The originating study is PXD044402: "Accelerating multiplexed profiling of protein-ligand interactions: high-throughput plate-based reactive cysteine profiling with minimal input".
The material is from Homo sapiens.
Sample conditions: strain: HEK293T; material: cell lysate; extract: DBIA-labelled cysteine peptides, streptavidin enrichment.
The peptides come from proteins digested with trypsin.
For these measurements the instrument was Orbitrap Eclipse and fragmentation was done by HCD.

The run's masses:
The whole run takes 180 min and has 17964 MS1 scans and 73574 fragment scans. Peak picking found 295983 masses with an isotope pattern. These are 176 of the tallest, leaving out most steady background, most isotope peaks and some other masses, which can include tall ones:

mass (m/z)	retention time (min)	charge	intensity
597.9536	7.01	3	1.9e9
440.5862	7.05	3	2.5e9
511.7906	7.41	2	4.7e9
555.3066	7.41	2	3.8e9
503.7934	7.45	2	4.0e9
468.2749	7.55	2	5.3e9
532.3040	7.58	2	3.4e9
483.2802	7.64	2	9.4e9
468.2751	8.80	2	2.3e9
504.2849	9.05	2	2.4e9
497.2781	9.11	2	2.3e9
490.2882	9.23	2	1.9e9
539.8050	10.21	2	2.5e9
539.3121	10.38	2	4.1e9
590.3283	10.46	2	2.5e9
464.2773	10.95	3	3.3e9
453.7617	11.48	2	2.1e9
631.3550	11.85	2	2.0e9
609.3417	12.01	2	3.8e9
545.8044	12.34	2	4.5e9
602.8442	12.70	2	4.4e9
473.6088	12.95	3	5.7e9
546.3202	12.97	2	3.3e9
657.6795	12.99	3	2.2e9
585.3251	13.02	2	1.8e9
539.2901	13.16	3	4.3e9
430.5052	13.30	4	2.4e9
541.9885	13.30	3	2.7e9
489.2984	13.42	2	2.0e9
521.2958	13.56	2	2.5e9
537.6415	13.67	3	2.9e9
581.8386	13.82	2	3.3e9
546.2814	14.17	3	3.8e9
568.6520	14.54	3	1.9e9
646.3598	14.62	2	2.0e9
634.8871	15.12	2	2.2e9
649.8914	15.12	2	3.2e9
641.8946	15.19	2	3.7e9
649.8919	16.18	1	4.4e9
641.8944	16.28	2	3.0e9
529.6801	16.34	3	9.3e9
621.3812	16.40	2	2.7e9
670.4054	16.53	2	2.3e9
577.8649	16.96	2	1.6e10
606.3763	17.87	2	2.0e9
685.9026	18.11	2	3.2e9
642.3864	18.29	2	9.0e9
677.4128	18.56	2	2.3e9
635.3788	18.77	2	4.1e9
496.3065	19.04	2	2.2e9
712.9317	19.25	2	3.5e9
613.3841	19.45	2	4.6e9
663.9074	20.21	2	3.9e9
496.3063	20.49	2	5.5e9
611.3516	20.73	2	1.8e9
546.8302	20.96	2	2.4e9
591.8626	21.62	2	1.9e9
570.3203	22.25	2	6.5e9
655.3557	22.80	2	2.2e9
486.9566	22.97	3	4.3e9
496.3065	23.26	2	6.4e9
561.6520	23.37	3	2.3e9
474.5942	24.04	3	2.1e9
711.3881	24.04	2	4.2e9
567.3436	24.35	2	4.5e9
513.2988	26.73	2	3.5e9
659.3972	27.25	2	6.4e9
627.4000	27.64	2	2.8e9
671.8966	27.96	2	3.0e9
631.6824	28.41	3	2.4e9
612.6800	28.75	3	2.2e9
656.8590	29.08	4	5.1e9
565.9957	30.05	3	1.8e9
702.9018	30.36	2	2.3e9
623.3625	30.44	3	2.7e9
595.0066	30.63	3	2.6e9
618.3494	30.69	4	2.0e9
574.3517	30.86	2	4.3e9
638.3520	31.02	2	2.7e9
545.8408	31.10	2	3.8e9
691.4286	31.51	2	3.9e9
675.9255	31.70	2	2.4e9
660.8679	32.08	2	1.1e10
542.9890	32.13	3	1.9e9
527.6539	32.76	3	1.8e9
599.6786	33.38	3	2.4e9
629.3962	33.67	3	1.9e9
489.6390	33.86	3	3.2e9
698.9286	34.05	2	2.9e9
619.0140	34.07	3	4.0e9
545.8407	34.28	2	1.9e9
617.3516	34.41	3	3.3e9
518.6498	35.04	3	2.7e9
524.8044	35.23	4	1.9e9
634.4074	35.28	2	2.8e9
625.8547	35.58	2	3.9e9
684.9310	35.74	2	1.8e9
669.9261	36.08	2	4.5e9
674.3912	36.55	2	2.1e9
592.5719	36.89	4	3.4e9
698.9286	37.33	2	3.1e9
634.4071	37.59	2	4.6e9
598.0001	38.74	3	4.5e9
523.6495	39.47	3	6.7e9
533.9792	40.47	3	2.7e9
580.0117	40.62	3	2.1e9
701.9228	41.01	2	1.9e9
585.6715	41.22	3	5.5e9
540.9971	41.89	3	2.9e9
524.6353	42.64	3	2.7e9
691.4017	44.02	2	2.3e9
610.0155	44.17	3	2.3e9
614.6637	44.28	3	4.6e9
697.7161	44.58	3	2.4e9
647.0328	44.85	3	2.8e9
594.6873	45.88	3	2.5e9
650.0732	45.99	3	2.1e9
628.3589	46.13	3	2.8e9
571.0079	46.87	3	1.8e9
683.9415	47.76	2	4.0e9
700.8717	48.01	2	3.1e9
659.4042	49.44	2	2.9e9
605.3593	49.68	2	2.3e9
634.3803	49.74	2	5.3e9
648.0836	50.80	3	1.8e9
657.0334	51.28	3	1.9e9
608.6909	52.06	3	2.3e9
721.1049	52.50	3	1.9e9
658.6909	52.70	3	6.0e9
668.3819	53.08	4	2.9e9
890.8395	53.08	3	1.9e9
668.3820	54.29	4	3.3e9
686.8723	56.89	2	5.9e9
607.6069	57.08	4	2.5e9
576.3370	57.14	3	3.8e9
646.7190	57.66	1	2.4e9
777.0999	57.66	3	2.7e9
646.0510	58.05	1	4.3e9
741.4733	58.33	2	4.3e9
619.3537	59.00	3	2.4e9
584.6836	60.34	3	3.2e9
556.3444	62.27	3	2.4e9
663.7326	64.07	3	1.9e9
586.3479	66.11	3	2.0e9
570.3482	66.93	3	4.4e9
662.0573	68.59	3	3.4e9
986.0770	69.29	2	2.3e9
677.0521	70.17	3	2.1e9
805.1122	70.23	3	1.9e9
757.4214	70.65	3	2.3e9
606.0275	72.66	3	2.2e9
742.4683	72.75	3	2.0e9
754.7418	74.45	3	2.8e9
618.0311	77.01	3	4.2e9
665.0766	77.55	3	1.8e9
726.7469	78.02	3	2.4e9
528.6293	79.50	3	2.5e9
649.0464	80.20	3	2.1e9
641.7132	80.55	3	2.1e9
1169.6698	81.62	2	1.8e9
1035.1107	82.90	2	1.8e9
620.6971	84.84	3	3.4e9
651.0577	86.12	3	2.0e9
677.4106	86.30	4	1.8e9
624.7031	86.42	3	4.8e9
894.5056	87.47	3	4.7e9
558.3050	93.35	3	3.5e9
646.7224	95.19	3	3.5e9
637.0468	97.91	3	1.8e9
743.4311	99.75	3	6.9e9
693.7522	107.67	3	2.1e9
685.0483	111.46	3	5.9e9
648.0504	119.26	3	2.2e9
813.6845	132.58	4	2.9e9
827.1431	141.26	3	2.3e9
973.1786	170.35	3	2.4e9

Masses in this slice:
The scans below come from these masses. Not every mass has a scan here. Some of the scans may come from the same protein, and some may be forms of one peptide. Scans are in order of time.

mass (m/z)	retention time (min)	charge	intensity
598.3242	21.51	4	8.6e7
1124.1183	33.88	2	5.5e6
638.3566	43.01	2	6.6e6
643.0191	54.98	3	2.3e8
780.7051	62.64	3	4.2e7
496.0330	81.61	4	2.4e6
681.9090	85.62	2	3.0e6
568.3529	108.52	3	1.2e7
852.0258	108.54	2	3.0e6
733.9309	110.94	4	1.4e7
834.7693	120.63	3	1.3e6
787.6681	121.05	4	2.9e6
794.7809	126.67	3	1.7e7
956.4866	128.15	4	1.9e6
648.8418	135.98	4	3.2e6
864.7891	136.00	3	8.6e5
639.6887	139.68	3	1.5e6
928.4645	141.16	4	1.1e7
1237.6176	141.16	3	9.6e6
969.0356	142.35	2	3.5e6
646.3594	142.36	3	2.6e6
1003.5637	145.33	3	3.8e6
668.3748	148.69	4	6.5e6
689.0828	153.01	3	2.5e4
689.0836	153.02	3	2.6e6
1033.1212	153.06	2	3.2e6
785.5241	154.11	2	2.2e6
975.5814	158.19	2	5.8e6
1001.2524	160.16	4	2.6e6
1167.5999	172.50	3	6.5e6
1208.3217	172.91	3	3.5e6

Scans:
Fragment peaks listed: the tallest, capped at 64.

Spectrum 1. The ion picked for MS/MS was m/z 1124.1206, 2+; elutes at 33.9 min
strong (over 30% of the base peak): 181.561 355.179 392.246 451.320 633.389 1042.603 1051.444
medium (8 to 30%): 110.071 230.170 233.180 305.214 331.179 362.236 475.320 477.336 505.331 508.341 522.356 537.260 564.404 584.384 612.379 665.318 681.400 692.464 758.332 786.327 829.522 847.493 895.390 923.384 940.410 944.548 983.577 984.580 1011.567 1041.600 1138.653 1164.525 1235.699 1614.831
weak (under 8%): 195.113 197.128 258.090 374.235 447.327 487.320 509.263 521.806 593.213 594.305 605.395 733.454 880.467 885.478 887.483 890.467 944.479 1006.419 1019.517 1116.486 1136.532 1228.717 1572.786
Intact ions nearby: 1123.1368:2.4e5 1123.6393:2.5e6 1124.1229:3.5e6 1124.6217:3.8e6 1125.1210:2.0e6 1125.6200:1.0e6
ID: [TMTpro]-LSQVPDPPDNMNLAK[TMTpro]
Confidence in the match: 0.65
Alternatives: [TMTpro]-SLQVPDPPDNMNLAK[TMTpro], probability 0.05; anything else, probability 0.30
Two adjacent residues could be the other way round.
Fragment matches under the best match: 451.32: y1 +K[TMTpro], 522.36: y2 +A, 1614.83: y12, 505.33: b2 +[TMTpro]-LS, 633.39: b3 +Q, 829.52: b5 +VP, 944.55: b6 +D, 1041.60: b7 +P, 1138.65: b8 +P, 487.32: b2-18, 477.34: a2, 605.40: a3, 305.21: whole tag, 1042.60: b7+i

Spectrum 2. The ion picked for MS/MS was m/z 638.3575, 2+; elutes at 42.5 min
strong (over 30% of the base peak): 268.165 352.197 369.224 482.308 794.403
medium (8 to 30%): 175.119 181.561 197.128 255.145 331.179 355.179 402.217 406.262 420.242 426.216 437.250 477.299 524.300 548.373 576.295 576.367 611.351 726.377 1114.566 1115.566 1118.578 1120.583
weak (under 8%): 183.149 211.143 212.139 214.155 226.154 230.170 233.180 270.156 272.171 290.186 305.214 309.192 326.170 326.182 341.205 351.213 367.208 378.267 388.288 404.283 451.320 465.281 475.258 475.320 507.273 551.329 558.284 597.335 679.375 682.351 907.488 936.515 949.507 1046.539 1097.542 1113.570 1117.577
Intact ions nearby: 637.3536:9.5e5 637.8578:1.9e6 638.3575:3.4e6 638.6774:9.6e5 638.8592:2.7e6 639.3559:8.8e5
ID: [TMTpro]-TAVCDIPPR
Confidence in the match: 0.99
Alternatives: none close
Fragment matches: 175.12: y1 +R, 272.17: y2 +P, 369.22: y3 +P, 482.31: y4 +I, 597.34: y5 +D, 406.26: b1 +[TMTpro]-T, 477.30: b2 +A, 576.37: b3 +V, 679.38: b4 +C, 794.40: b5 +D, 907.49: b6 +I, 255.15: y2-17, 351.21: y3-18, 352.20: y3-17, 465.28: y4-17, 378.27: a1, 548.37: a3, 183.15: internal IP-28, 211.14: internal IP, 326.17: internal DIP, 305.21: whole tag

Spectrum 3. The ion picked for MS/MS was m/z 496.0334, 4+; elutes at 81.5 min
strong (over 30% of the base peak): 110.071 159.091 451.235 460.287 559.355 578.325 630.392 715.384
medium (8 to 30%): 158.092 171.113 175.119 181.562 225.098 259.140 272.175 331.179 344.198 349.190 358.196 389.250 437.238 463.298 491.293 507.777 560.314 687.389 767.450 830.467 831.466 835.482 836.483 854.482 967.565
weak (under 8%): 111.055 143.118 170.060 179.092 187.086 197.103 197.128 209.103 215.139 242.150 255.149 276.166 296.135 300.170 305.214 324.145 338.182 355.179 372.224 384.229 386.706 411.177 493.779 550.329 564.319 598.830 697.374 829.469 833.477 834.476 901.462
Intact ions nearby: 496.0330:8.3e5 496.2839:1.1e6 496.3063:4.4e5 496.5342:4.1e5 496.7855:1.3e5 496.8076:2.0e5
ID: [TMTpro]-WSHWILSHAVALTR
Confidence in the match: 0.99
Alternatives: none close
Fragment matches: 175.12: y1 +R, 276.17: y2 +T, 389.25: y3 +L, 460.29: y4 +A, 559.36: y5 +V, 630.39: y6 +A, 767.45: y7 +H, 384.23: y7^2, 854.48: y8 +S, 967.57: y9 +L, 491.29: b1 +[TMTpro]-W, 578.33: b2 +S, 715.38: b3 +H, 358.20: b3^2, 901.46: b4 +W, 451.24: b4^2, 507.78: b5^2 +I, 564.32: b6^2 +L, 158.09: y1-17, 259.14: y2-17, 372.22: y3-17, 560.31: b2-18, 697.37: b3-18, 349.19: b3-18^2, 598.83: b7-18^2, 463.30: a1, 550.33: a2, 687.39: a3, 143.12: internal AV-28, 171.11: internal AV, 197.10: internal SH-28, 197.13: internal LT-18, 209.10: internal HA, 215.14: internal LT, 225.10: internal SH, 242.15: internal AVA, 272.18: internal WI-28, 296.14: internal SHA, 300.17: internal WI, 324.15: internal HW, 338.18: internal LSH, 411.18: internal SHW, 110.07: Imm-H, 159.09: Imm-W, 305.21: whole tag

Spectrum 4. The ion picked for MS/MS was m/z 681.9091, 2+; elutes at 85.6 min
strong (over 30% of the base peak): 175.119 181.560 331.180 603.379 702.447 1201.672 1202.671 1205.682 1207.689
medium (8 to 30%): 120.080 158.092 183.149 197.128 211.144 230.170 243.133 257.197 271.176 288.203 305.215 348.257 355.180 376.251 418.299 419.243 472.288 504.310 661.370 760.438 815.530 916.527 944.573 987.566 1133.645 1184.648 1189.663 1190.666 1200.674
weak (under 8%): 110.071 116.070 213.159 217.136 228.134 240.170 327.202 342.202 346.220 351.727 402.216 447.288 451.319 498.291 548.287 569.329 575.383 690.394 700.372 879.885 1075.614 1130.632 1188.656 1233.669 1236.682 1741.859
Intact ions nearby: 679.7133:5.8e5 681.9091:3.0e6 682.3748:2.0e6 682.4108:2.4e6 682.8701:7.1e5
ID: [TMTpro]-AAGVVLEMIR
Confidence in the match: 0.99
Alternatives: none close
Fragment matches: 175.12: y1 +R, 288.20: y2 +I, 419.24: y3 +M, 548.29: y4 +E, 661.37: y5 +L, 760.44: y6 +V, 916.53: y8 +GV, 987.57: y9 +A, 376.25: b1 +[TMTpro]-A, 447.29: b2 +A, 504.31: b3 +G, 603.38: b4 +V, 702.45: b5 +V, 815.53: b6 +L, 944.57: b7 +E, 1075.61: b8 +M, 158.09: y1-17, 271.18: y2-17, 402.22: y3-17, 348.26: a1, 575.38: a4, 228.13: internal AGV, 327.20: internal AGVV, 342.20: internal VLE, 305.22: whole tag

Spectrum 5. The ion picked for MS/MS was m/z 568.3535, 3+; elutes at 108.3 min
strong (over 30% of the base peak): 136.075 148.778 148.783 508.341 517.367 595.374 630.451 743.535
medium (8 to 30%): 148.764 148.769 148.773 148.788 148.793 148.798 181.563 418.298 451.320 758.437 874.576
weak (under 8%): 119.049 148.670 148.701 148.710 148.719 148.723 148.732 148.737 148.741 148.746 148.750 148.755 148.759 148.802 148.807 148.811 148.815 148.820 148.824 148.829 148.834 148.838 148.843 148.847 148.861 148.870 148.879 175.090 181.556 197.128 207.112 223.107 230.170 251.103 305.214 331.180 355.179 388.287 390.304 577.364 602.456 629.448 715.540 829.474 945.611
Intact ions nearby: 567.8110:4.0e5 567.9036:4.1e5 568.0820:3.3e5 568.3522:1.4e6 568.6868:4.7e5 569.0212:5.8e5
ID: [TMTpro]-IVLLMAYSGK[TMTpro]
Confidence in the match: 0.99
Alternatives: none close
Fragment matches: 451.32: y1 +K[TMTpro], 508.34: y2 +G, 595.37: y3 +S, 758.44: y4 +Y, 829.47: y5 +A, 418.30: b1 +[TMTpro]-I, 517.37: b2 +V, 630.45: b3 +L, 743.54: b4 +L, 874.58: b5 +M, 945.61: b6 +A, 577.36: y3-18, 390.30: a1, 602.46: a3, 715.54: a4, 223.11: internal YS-28, 251.10: internal YS, 136.08: Imm-Y, 305.21: whole tag

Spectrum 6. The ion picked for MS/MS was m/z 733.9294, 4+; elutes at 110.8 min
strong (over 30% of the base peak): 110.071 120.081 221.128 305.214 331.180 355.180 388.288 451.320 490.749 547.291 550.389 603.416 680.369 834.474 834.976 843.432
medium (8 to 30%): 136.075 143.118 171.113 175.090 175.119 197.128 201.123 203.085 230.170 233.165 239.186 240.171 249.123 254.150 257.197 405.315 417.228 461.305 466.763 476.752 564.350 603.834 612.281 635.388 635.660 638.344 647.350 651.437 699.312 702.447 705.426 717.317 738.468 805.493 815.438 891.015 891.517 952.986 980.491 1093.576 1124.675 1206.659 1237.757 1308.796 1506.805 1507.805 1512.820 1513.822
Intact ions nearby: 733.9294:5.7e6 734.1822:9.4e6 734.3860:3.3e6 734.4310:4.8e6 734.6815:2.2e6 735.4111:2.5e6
ID: GLK[TMTpro]MAVTFIGNSTAIQELFK[TMTpro]R
Confidence in the match: 0.99
Alternatives: none close
Fragment matches: 175.12: y1 +R, 1124.68: y6, 1237.76: y7 +I, 1308.80: y8 +A, 705.43: y9^2 +T, 834.47: y12^2 +GNS, 891.02: y13^2 +I, 171.11: b2 +GL, 603.42: b3 +K[TMTpro], 805.49: b5 +MA, 143.12: a2, 120.08: Imm-F, 305.21: whole tag, 834.98: y12^2+i, 891.52: y13^2+i

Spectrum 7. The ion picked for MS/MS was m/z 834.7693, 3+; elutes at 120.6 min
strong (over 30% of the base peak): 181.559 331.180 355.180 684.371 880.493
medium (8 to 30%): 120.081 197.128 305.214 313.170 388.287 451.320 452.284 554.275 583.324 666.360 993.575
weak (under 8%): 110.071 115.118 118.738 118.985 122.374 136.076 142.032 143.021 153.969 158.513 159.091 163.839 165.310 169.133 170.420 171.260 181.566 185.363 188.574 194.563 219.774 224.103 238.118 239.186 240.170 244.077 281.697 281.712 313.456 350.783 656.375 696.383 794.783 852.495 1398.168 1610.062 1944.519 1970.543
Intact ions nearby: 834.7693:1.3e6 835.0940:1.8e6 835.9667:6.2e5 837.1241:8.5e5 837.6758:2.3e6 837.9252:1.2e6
ID: unknown

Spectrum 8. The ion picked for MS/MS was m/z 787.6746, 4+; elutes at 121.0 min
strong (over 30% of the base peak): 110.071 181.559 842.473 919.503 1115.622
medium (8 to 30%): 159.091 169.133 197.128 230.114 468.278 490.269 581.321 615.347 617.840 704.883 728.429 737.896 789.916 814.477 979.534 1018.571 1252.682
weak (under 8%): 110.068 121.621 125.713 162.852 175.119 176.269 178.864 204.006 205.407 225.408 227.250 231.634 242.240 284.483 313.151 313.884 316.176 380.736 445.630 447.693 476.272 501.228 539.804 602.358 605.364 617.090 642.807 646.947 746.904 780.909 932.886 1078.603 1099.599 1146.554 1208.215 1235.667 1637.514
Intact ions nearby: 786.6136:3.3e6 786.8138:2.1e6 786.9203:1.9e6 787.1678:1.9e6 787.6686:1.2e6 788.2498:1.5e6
ID: [TMTpro]-YFINHVTQTTSWIHPVMSVLNLSR
Confidence in the match: 0.99
Alternatives: none close
Fragment matches: 175.12: y1 +R, 602.36: y5, 919.50: y8 +MSV, 1018.57: y9 +V, 1115.62: y10 +P, 1252.68: y11 +H, 468.28: b1 +[TMTpro]-Y, 615.35: b2 +F, 728.43: b3 +I, 842.47: b4 +N, 979.53: b5 +H, 490.27: b5^2, 1078.60: b6 +V, 539.80: b6^2, 704.88: b9^2 +TQT, 1235.67: y11-17, 617.84: y11-18^2, 581.32: b7-18^2, 789.92: b11-18^2, 814.48: a4, 169.13: internal PV-28, 197.13: internal PV, 230.11: internal TQ, 110.07: Imm-H, 159.09: Imm-W

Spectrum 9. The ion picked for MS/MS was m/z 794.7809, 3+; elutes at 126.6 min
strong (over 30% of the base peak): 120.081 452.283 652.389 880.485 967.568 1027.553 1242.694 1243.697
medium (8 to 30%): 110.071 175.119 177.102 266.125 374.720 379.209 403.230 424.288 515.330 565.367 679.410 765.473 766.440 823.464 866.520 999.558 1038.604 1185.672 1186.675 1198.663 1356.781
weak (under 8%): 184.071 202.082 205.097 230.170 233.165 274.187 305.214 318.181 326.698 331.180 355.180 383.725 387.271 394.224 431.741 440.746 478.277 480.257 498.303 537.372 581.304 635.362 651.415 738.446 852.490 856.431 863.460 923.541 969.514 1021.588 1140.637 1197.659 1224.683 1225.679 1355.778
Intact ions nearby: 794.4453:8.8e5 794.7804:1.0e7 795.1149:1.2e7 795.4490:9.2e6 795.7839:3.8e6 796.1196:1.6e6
ID: [TMTpro]-FLNSGGFIGFATTIHQIVR
Confidence in the match: 0.99
Alternatives: none close
Fragment matches: 175.12: y1 +R, 274.19: y2 +V, 387.27: y3 +I, 515.33: y4 +Q, 652.39: y5 +H, 326.70: y5^2, 765.47: y6 +I, 866.52: y7 +T, 967.57: y8 +T, 1038.60: y9 +A, 1185.67: y10 +F, 1242.69: y11 +G, 1355.78: y12 +I, 452.28: b1 +[TMTpro]-F, 565.37: b2 +L, 679.41: b3 +N, 766.44: b4 +S, 823.46: b5 +G, 880.49: b6 +G, 1027.55: b7 +F, 1140.64: b8 +I, 1197.66: b9 +G, 498.30: y4-17, 635.36: y5-17, 318.18: y5-17^2, 1021.59: y9-17, 1224.68: y11-18, 1225.68: y11-17, 863.46: b6-17, 424.29: a1, 537.37: a2, 651.42: a3, 738.45: a4, 852.49: a6, 999.56: a7, 177.10: internal GF-28, 184.07: internal NS-18, 202.08: internal NS, 205.10: internal GF, 266.13: internal HQ, 379.21: internal IHQ, 478.28: internal HQIV, 480.26: internal TIHQ, 110.07: Imm-H, 120.08: Imm-F, 305.21: whole tag, 1186.68: y10+i, 1243.70: y11+i, 1356.78: y12+i

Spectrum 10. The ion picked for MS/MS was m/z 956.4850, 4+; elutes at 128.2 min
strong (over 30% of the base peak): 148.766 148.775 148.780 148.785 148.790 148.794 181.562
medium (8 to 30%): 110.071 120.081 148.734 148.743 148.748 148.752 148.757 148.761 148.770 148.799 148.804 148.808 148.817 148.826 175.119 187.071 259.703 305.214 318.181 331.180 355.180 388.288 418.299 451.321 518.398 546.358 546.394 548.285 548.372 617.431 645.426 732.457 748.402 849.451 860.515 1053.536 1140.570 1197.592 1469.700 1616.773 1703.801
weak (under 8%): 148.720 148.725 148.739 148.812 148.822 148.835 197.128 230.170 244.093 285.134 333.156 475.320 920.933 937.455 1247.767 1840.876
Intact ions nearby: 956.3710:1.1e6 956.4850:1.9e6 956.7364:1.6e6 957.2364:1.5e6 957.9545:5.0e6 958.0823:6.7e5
ID: K[TMTpro]LADQC[Carbamidomethyl]TGLQGFLVFHSFGGGTGSGFTSLLMER
Confidence in the match: 0.45
Alternatives: [TMTpro]-KLADQC[Carbamidomethyl]TGLQGFLVFHSFGGGTGSGFTSLLMER, probability 0.45
Positional isomers that this scan does not fully resolve.
Fragment matches under the best match: 175.12: y1 +R, 548.29: y4 +LME, 748.40: y6 +SL, 849.45: y7 +T, 1053.54: y9 +GF, 1140.57: y10 +S, 1197.59: y11 +G, 1469.70: y15, 1616.77: y16 +F, 1703.80: y17 +S, 1840.88: y18 +H, 920.93: y18^2, 546.39: b2 +K[TMTpro]L, 617.43: b3 +A, 732.46: b4 +D, 860.52: b5 +Q, 518.40: a2, 318.18: internal GFL, 333.16: internal QGF, 110.07: Imm-H, 120.08: Imm-F, 305.21: whole tag

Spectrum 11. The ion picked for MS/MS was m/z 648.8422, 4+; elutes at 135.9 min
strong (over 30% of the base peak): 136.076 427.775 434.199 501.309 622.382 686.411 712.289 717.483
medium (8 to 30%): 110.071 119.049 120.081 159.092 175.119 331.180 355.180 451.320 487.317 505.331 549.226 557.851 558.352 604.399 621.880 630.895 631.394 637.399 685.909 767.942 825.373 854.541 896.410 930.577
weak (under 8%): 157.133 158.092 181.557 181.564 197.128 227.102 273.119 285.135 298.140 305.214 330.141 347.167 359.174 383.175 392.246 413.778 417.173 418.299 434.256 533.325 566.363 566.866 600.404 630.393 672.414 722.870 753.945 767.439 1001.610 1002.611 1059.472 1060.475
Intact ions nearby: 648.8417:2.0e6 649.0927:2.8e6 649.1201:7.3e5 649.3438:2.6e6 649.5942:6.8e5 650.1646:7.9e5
ID: [TMTpro]-SLVLHFLQQYYAIYDSGDR
Confidence in the match: 0.99
Alternatives: none close
Fragment matches: 175.12: y1 +R, 347.17: y3 +GD, 434.20: y4 +S, 549.23: y5 +D, 712.29: y6 +Y, 825.37: y7 +I, 896.41: y8 +A, 1059.47: y9 +Y, 392.25: b1 +[TMTpro]-S, 505.33: b2 +L, 604.40: b3 +V, 717.48: b4 +L, 854.54: b5 +H, 427.78: b5^2, 1001.61: b6 +F, 501.31: b6^2, 557.85: b7^2 +L, 621.88: b8^2 +Q, 685.91: b9^2 +Q, 767.44: b10^2 +Y, 158.09: y1-17, 273.12: y2-17, 330.14: y3-17, 417.17: y4-17, 487.32: b2-18, 285.14: internal HF, 110.07: Imm-H, 120.08: Imm-F, 136.08: Imm-Y, 305.21: whole tag, 558.35: b7^2+i, 622.38: b8^2+i, 1002.61: b6+i, 1060.48: y9+i

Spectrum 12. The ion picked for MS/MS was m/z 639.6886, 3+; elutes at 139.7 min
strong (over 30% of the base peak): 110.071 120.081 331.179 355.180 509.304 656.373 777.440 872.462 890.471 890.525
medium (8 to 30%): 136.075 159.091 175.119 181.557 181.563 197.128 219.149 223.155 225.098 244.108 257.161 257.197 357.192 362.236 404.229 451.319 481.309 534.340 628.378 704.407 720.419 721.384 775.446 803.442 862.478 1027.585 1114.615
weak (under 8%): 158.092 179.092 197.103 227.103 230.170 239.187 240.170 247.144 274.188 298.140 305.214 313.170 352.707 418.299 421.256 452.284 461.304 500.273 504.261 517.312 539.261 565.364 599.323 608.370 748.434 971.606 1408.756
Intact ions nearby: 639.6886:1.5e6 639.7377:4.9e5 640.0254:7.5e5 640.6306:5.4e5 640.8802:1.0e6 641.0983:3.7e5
ID: [TMTpro]-GFFFSHIGWLFVR
Confidence in the match: 0.99
Alternatives: none close
Fragment matches: 175.12: y1 +R, 274.19: y2 +V, 421.26: y3 +F, 534.34: y4 +L, 720.42: y5 +W, 777.44: y6 +G, 890.53: y7 +I, 1027.59: y8 +H, 1114.62: y9 +S, 1408.76: y11 +FF, 362.24: b1 +[TMTpro]-G, 509.30: b2 +F, 656.37: b3 +F, 803.44: b4 +F, 890.47: b5 +S, 599.32: b8^2 +HIG, 158.09: y1-17, 257.16: y2-17, 404.23: y3-17, 517.31: y4-17, 872.46: b5-18, 481.31: a2, 628.38: a3, 775.45: a4, 862.48: a5, 197.10: internal SH-28, 219.15: internal FV-28, 225.10: internal SH, 244.11: internal GW, 247.14: internal FV, 357.19: internal IGW, 504.26: internal GWLF, 110.07: Imm-H, 120.08: Imm-F, 159.09: Imm-W, 305.21: whole tag

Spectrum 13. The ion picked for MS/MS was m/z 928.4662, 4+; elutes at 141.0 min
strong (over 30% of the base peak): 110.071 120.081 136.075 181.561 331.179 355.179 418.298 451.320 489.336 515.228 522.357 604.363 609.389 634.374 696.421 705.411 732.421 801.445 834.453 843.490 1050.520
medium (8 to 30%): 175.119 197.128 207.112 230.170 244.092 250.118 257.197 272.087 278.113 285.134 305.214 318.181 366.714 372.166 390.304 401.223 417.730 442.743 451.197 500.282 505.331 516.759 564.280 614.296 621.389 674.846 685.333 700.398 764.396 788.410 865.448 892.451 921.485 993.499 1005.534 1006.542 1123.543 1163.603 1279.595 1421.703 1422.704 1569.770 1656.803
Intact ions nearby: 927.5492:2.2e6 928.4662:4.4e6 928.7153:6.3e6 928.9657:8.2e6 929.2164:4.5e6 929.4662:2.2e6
ID: [TMTpro]-LADQC[Carbamidomethyl]TGLQGFLVFHSFGGGTGSGFTSLLM[Oxidation]ER
Confidence in the match: 0.90
Alternatives: none close
Fragment matches: 175.12: y1 +R, 451.20: y3 +M[Oxidation]E, 564.28: y4 +L, 764.40: y6 +SL, 865.45: y7 +T, 418.30: b1 +[TMTpro]-L, 489.34: b2 +A, 604.36: b3 +D, 732.42: b4 +Q, 892.45: b5 +C[Carbamidomethyl], 993.50: b6 +T, 1050.52: b7 +G, 1163.60: b8 +L, 500.28: y4-64, 700.40: y6-64, 801.45: y7-64, 1005.53: y9-64, 1421.70: y15-64, 390.30: a1, 318.18: internal GFL, 372.17: internal FHS, 110.07: Imm-H, 120.08: Imm-F, 305.21: whole tag, 1006.54: y9-64+i, 1422.70: y15-64+i

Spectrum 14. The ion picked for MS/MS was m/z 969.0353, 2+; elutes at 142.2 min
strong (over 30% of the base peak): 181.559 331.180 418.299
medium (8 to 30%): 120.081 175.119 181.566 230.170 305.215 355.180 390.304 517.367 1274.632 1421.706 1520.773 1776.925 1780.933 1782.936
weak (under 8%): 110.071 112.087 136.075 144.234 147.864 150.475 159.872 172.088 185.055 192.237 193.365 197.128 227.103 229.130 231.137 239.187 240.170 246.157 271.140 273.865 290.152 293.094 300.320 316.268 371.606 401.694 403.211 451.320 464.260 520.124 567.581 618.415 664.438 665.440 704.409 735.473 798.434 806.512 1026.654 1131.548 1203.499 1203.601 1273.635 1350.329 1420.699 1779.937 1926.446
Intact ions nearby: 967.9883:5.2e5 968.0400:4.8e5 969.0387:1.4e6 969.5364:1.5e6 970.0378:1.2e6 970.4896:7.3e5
ID: [TMTpro]-LVFAAYGNVFSAFAR
Confidence in the match: 0.99
Alternatives: none close
Fragment matches: 175.12: y1 +R, 246.16: y2 +A, 464.26: y4 +AF, 1131.55: y10, 1273.64: y12 +AA, 1420.70: y13 +F, 418.30: b1 +[TMTpro]-L, 517.37: b2 +V, 664.44: b3 +F, 735.47: b4 +A, 806.51: b5 +A, 229.13: y2-17, 390.30: a1, 271.14: internal GNV, 290.15: internal FAA, 112.09: Imm-R-17, 120.08: Imm-F, 136.08: Imm-Y, 305.22: whole tag

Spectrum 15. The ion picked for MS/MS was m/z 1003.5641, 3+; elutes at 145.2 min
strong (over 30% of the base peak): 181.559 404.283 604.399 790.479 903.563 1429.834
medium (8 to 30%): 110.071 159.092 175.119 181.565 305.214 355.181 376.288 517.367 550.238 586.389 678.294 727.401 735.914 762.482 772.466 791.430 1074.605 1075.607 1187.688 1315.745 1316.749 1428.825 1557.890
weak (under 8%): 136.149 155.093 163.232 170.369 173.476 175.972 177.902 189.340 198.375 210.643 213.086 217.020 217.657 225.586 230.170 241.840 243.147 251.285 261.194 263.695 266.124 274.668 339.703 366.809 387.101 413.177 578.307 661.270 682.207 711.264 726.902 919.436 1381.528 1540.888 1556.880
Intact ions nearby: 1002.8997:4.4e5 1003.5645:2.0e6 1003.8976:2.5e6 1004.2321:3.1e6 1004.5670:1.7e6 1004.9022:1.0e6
ID: [TMTpro]-VLSWIPSNNHQLQLAGALAIANFAR
Confidence in the match: 0.99
Alternatives: none close
Fragment matches: 175.12: y1 +R, 578.31: y5, 1074.61: y11, 1187.69: y12 +L, 1428.83: y14 +LQ, 1556.88: y15 +Q, 404.28: b1 +[TMTpro]-V, 517.37: b2 +L, 604.40: b3 +S, 790.48: b4 +W, 903.56: b5 +I, 1315.75: b9, 726.90: b10^2 +H, 586.39: b3-18, 772.47: b4-18, 376.29: a1, 762.48: a4, 266.12: internal HQ, 413.18: internal PSNN, 550.24: internal PSNNH, 678.29: internal PSNNHQ, 110.07: Imm-H, 159.09: Imm-W, 305.21: whole tag, 727.40: b10^2+i, 1075.61: y11+i, 1316.75: b9+i, 1429.83: y14+i

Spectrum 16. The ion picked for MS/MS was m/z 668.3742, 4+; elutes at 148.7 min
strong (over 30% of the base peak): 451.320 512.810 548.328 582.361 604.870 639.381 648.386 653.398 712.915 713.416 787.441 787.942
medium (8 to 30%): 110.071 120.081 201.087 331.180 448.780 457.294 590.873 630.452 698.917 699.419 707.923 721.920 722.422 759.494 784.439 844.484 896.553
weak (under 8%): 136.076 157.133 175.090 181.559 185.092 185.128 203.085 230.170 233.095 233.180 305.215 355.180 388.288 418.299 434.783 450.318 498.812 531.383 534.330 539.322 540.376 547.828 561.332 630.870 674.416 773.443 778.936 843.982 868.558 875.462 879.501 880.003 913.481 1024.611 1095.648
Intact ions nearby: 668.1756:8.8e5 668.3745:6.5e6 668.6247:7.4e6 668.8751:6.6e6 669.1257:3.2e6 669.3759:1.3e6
ID: [TMTpro]-LLVEHQAISFMLAEMAMK[TMTpro]
Confidence in the match: 0.99
Alternatives: none close
Fragment matches: 451.32: y1 +K[TMTpro], 582.36: y2 +M, 653.40: y3 +A, 784.44: y4 +M, 913.48: y5 +E, 418.30: b1 +[TMTpro]-L, 531.38: b2 +L, 630.45: b3 +V, 759.49: b4 +E, 896.55: b5 +H, 448.78: b5^2, 1024.61: b6 +Q, 512.81: b6^2, 1095.65: b7 +A, 548.33: b7^2, 604.87: b8^2 +I, 648.39: b9^2 +S, 721.92: b10^2 +F, 787.44: b11^2 +M, 843.98: b12^2 +L, 879.50: b13^2 +A, 539.32: b7-18^2, 639.38: b9-18^2, 712.92: b10-18^2, 868.56: a5, 157.13: internal AI-28, 175.09: internal MA-28, 185.13: internal AI, 201.09: internal AE, 203.09: internal MA, 110.07: Imm-H, 120.08: Imm-F, 305.22: whole tag, 713.42: b10-18^2+i, 722.42: b10^2+i, 787.94: b11^2+i, 844.48: b12^2+i, 880.00: b13^2+i

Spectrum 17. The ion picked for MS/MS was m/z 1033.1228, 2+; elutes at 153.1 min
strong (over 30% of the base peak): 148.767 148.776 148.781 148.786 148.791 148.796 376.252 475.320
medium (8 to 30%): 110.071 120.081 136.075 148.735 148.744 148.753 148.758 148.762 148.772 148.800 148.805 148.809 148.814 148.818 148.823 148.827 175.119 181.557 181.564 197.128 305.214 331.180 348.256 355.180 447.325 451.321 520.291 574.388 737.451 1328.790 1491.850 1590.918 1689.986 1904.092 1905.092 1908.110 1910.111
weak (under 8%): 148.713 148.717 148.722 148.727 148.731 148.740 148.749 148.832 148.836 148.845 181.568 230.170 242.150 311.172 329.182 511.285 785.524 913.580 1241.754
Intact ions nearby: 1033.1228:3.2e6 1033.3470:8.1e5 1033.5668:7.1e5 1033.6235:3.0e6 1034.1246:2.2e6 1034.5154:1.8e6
ID: [TMTpro]-AVVYSNTIQSIIAIIR
Confidence in the match: 0.99
Alternatives: none close
Fragment matches: 175.12: y1 +R, 785.52: y7, 913.58: y8 +Q, 1241.75: y11 +NTI, 1328.79: y12 +S, 1491.85: y13 +Y, 1590.92: y14 +V, 1689.99: y15 +V, 376.25: b1 +[TMTpro]-A, 475.32: b2 +V, 574.39: b3 +V, 737.45: b4 +Y, 348.26: a1, 447.33: a2, 311.17: internal NTI-18, 329.18: internal NTI, 136.08: Imm-Y, 305.21: whole tag

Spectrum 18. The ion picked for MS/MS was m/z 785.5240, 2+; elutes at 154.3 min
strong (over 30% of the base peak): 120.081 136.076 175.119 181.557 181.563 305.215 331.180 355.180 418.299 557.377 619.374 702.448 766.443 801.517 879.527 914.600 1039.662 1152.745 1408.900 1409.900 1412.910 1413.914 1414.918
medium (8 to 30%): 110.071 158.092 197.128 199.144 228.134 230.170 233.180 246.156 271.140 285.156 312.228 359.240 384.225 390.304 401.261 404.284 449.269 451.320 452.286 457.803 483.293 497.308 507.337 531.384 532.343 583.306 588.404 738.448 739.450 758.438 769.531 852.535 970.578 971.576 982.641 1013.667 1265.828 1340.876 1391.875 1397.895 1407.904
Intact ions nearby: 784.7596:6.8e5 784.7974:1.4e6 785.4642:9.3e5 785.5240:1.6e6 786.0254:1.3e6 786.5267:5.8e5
ID: [TMTpro]-LLGNVLVVVLAR
Confidence in the match: 0.99
Alternatives: none close
Fragment matches: 175.12: y1 +R, 246.16: y2 +A, 359.24: y3 +L, 557.38: y5 +VV, 769.53: y7 +LV, 982.64: y9 +NV, 1039.66: y10 +G, 1152.75: y11 +L, 418.30: b1 +[TMTpro]-L, 531.38: b2 +L, 588.40: b3 +G, 702.45: b4 +N, 801.52: b5 +V, 914.60: b6 +L, 1013.67: b7 +V, 158.09: y1-17, 390.30: a1, 271.14: internal GNV, 285.16: internal LGN, 312.23: internal VLV, 384.23: internal LGNV, 305.22: whole tag

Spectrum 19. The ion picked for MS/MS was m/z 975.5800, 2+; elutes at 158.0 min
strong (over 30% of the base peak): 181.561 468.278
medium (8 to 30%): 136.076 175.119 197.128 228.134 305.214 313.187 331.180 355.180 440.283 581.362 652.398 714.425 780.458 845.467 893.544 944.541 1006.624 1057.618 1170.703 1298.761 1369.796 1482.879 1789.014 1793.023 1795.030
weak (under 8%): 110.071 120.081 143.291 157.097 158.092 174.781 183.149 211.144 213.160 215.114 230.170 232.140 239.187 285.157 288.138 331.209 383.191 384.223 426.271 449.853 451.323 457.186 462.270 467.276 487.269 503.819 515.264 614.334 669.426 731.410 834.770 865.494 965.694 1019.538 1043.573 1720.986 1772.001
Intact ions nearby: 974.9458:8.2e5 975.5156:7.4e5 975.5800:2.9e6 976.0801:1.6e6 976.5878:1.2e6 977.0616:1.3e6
ID: [TMTpro]-YLAQIIVMGVQVVGR
Confidence in the match: 0.99
Alternatives: none close
Fragment matches: 175.12: y1 +R, 232.14: y2 +G, 331.21: y3 +V, 714.43: y7, 845.47: y8 +M, 944.54: y9 +V, 1057.62: y10 +I, 1170.70: y11 +I, 1298.76: y12 +Q, 1369.80: y13 +A, 1482.88: y14 +L, 468.28: b1 +[TMTpro]-Y, 581.36: b2 +L, 652.40: b3 +A, 780.46: b4 +Q, 893.54: b5 +I, 1006.62: b6 +I, 158.09: y1-17, 215.11: y2-17, 440.28: a1, 157.10: internal GV, 213.16: internal IV, 228.13: internal VQ, 285.16: internal GVQ, 288.14: internal VMG, 313.19: internal LAQ, 384.22: internal GVQV, 426.27: internal LAQI, 136.08: Imm-Y, 305.21: whole tag

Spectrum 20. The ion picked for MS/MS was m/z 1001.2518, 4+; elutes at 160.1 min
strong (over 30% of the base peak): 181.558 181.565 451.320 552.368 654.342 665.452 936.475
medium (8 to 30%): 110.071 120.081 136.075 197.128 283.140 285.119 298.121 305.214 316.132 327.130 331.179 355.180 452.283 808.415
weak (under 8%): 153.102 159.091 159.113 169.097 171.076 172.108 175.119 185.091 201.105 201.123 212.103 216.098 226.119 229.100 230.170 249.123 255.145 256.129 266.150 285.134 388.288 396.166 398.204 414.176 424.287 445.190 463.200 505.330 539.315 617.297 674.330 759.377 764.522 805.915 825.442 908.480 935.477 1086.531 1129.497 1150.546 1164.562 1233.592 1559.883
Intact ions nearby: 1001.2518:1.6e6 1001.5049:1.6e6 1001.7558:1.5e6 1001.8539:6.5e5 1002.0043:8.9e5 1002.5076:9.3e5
ID: [TMTpro]-FSDPGQPMSFVLEFHFEPNDYFTNSVLTK[TMTpro]
Confidence in the match: 0.90
Alternatives: none close
Fragment matches: 451.32: y1 +K[TMTpro], 552.37: y2 +T, 665.45: y3 +L, 764.52: y4 +V, 452.28: b1 +[TMTpro]-F, 539.32: b2 +S, 654.34: b3 +D, 808.42: b5 +PG, 936.48: b6 +Q, 1164.56: b8 +PM, 1150.55: b17^2, 1233.59: b9-18, 424.29: a1, 908.48: a6, 201.11: internal PM-28, 212.10: internal PN, 216.10: internal TN, 226.12: internal QP, 229.10: internal PM, 249.12: internal FT, 283.14: internal PGQ, 285.13: internal FH, 298.12: internal PMS-18, 316.13: internal PMS, 327.13: internal PND, 396.17: internal EFH-18, 414.18: internal EFH, 463.20: internal PMSF, 110.07: Imm-H, 120.08: Imm-F, 136.08: Imm-Y, 305.21: whole tag

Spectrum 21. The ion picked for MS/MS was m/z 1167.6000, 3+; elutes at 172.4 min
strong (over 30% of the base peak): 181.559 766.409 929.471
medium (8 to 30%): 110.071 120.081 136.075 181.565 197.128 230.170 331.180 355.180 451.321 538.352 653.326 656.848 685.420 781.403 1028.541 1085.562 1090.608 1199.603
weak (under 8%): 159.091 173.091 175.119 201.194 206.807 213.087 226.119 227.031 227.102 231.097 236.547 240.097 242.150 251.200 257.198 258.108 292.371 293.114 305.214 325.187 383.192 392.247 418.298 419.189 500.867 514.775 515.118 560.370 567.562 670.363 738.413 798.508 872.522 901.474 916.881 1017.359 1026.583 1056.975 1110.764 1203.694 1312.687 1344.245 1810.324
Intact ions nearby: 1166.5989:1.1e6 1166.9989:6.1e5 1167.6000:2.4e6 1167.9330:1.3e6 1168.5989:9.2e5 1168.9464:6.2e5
ID: [TMTpro]-SC[Carbamidomethyl]TLYVGNLSFYTTEEQIYELFSK[TMTpro]
Confidence in the match: 0.99
Alternatives: none close
Fragment matches: 451.32: y1 +K[TMTpro], 538.35: y2 +S, 685.42: y3 +F, 798.51: y4 +L, 1090.61: y6 +YE, 1203.69: y7 +I, 392.25: b1 +[TMTpro]-S, 653.33: b3 +C[Carbamidomethyl]T, 766.41: b4 +L, 929.47: b5 +Y, 1028.54: b6 +V, 1085.56: b7 +G, 1199.60: b8 +N, 1312.69: b9 +L, 738.41: a4, 901.47: a5, 120.08: Imm-F, 136.08: Imm-Y, 305.21: whole tag

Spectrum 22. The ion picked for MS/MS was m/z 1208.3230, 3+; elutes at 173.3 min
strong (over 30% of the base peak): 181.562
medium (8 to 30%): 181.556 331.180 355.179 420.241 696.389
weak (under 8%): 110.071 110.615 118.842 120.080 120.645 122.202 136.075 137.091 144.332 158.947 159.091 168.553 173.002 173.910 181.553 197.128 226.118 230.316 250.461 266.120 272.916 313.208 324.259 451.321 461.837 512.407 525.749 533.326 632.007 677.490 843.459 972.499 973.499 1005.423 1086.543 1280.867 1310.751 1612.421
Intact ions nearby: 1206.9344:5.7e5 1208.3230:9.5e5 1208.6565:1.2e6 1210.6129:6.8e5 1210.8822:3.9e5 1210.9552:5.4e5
ID: [TMTpro]-DLYFEGGVSSVYLWDLDHGFAGVILIK[TMTpro] selected as M+1
Confidence in the match: 0.90
Alternatives: none close
Fragment matches: 451.32: y1 +K[TMTpro], 677.49: y3 +LI, 420.24: b1 +[TMTpro]-D, 533.33: b2 +L, 696.39: b3 +Y, 843.46: b4 +F, 972.50: b5 +E, 1086.54: b7 +GG, 110.07: Imm-H, 120.08: Imm-F, 136.08: Imm-Y, 159.09: Imm-W, 973.50: b5+i

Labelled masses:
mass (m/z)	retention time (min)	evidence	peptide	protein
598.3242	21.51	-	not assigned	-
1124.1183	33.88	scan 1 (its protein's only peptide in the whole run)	[TMTpro]-LSQVPDPPDNMNLAK[TMTpro] (uncertain)	SPICE1, if the peptide is right (rests on one peptide)
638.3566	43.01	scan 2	[TMTpro]-TAVCDIPPR	TUBB (or a close relative)
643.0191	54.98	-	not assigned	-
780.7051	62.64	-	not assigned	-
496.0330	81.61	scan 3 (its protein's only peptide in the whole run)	[TMTpro]-WSHWILSHAVALTR	ASL (rests on one peptide)
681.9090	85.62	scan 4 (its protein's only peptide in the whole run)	[TMTpro]-AAGVVLEMIR	RUVBL2 (rests on one peptide)
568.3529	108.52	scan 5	[TMTpro]-IVLLMAYSGK[TMTpro]	PUS1
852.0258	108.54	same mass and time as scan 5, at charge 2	[TMTpro]-IVLLMAYSGK[TMTpro]	PUS1
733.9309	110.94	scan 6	GLK[TMTpro]MAVTFIGNSTAIQELFK[TMTpro]R	TUBB
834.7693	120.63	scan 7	not assigned	-
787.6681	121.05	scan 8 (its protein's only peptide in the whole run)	[TMTpro]-YFINHVTQTTSWIHPVMSVLNLSR	STXBP4 (rests on one peptide)
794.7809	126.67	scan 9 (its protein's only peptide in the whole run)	[TMTpro]-FLNSGGFIGFATTIHQIVR	PLOD3 (rests on one peptide)
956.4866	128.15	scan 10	K[TMTpro]LADQC[Carbamidomethyl]TGLQGFLVFHSFGGGTGSGFTSLLMER (site uncertain)	TUBA1A (or a close relative)
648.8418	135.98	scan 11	[TMTpro]-SLVLHFLQQYYAIYDSGDR	NXF1
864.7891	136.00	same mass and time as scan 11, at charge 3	[TMTpro]-SLVLHFLQQYYAIYDSGDR	NXF1
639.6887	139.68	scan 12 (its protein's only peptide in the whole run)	[TMTpro]-GFFFSHIGWLFVR	SCD5 (rests on one peptide)
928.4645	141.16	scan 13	[TMTpro]-LADQC[Carbamidomethyl]TGLQGFLVFHSFGGGTGSGFTSLLM[Oxidation]ER	TUBA1A (or a close relative)
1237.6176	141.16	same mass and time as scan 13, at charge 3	[TMTpro]-LADQC[Carbamidomethyl]TGLQGFLVFHSFGGGTGSGFTSLLM[Oxidation]ER	TUBA1A (or a close relative)
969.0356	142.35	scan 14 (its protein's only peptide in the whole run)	[TMTpro]-LVFAAYGNVFSAFAR	WDR36 (rests on one peptide)
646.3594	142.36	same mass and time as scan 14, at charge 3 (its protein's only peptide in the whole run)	[TMTpro]-LVFAAYGNVFSAFAR	WDR36 (rests on one peptide)
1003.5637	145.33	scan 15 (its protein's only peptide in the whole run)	[TMTpro]-VLSWIPSNNHQLQLAGALAIANFAR	RAP1GDS1 (rests on one peptide)
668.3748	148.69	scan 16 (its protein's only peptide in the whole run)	[TMTpro]-LLVEHQAISFMLAEMAMK[TMTpro]	ACADM (rests on one peptide)
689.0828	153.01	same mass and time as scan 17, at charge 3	[TMTpro]-AVVYSNTIQSIIAIIR	GNAI1
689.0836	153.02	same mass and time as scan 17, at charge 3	[TMTpro]-AVVYSNTIQSIIAIIR	GNAI1
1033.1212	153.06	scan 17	[TMTpro]-AVVYSNTIQSIIAIIR	GNAI1
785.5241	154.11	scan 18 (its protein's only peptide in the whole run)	[TMTpro]-LLGNVLVVVLAR	Hemoglobin fetal subunit beta (P02081) of Bos taurus (or a close relative), a contaminant (rests on one peptide)
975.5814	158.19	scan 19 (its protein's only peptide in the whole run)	[TMTpro]-YLAQIIVMGVQVVGR	PAM16 (or a close relative) (rests on one peptide)
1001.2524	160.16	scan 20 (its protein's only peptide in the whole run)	[TMTpro]-FSDPGQPMSFVLEFHFEPNDYFTNSVLTK[TMTpro]	NAP1L4 (rests on one peptide)
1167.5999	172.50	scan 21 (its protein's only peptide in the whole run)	[TMTpro]-SC[Carbamidomethyl]TLYVGNLSFYTTEEQIYELFSK[TMTpro]	NCBP2 (rests on one peptide)
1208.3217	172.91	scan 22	[TMTpro]-DLYFEGGVSSVYLWDLDHGFAGVILIK[TMTpro] selected as M+1	CAPZB

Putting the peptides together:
- Scans 2 and 6: 2 peptides of Tubulin beta chain (TUBB, P07437). These scans cover residues 351-380 of its 444 residues. 1 of the peptides could also come from a close relative.
- Scans 10 and 13: 2 peptides of Tubulin alpha-1A chain (TUBA1A, Q71U36). These scans cover residues 124-156 of its 451 residues. Each could also come from a close relative.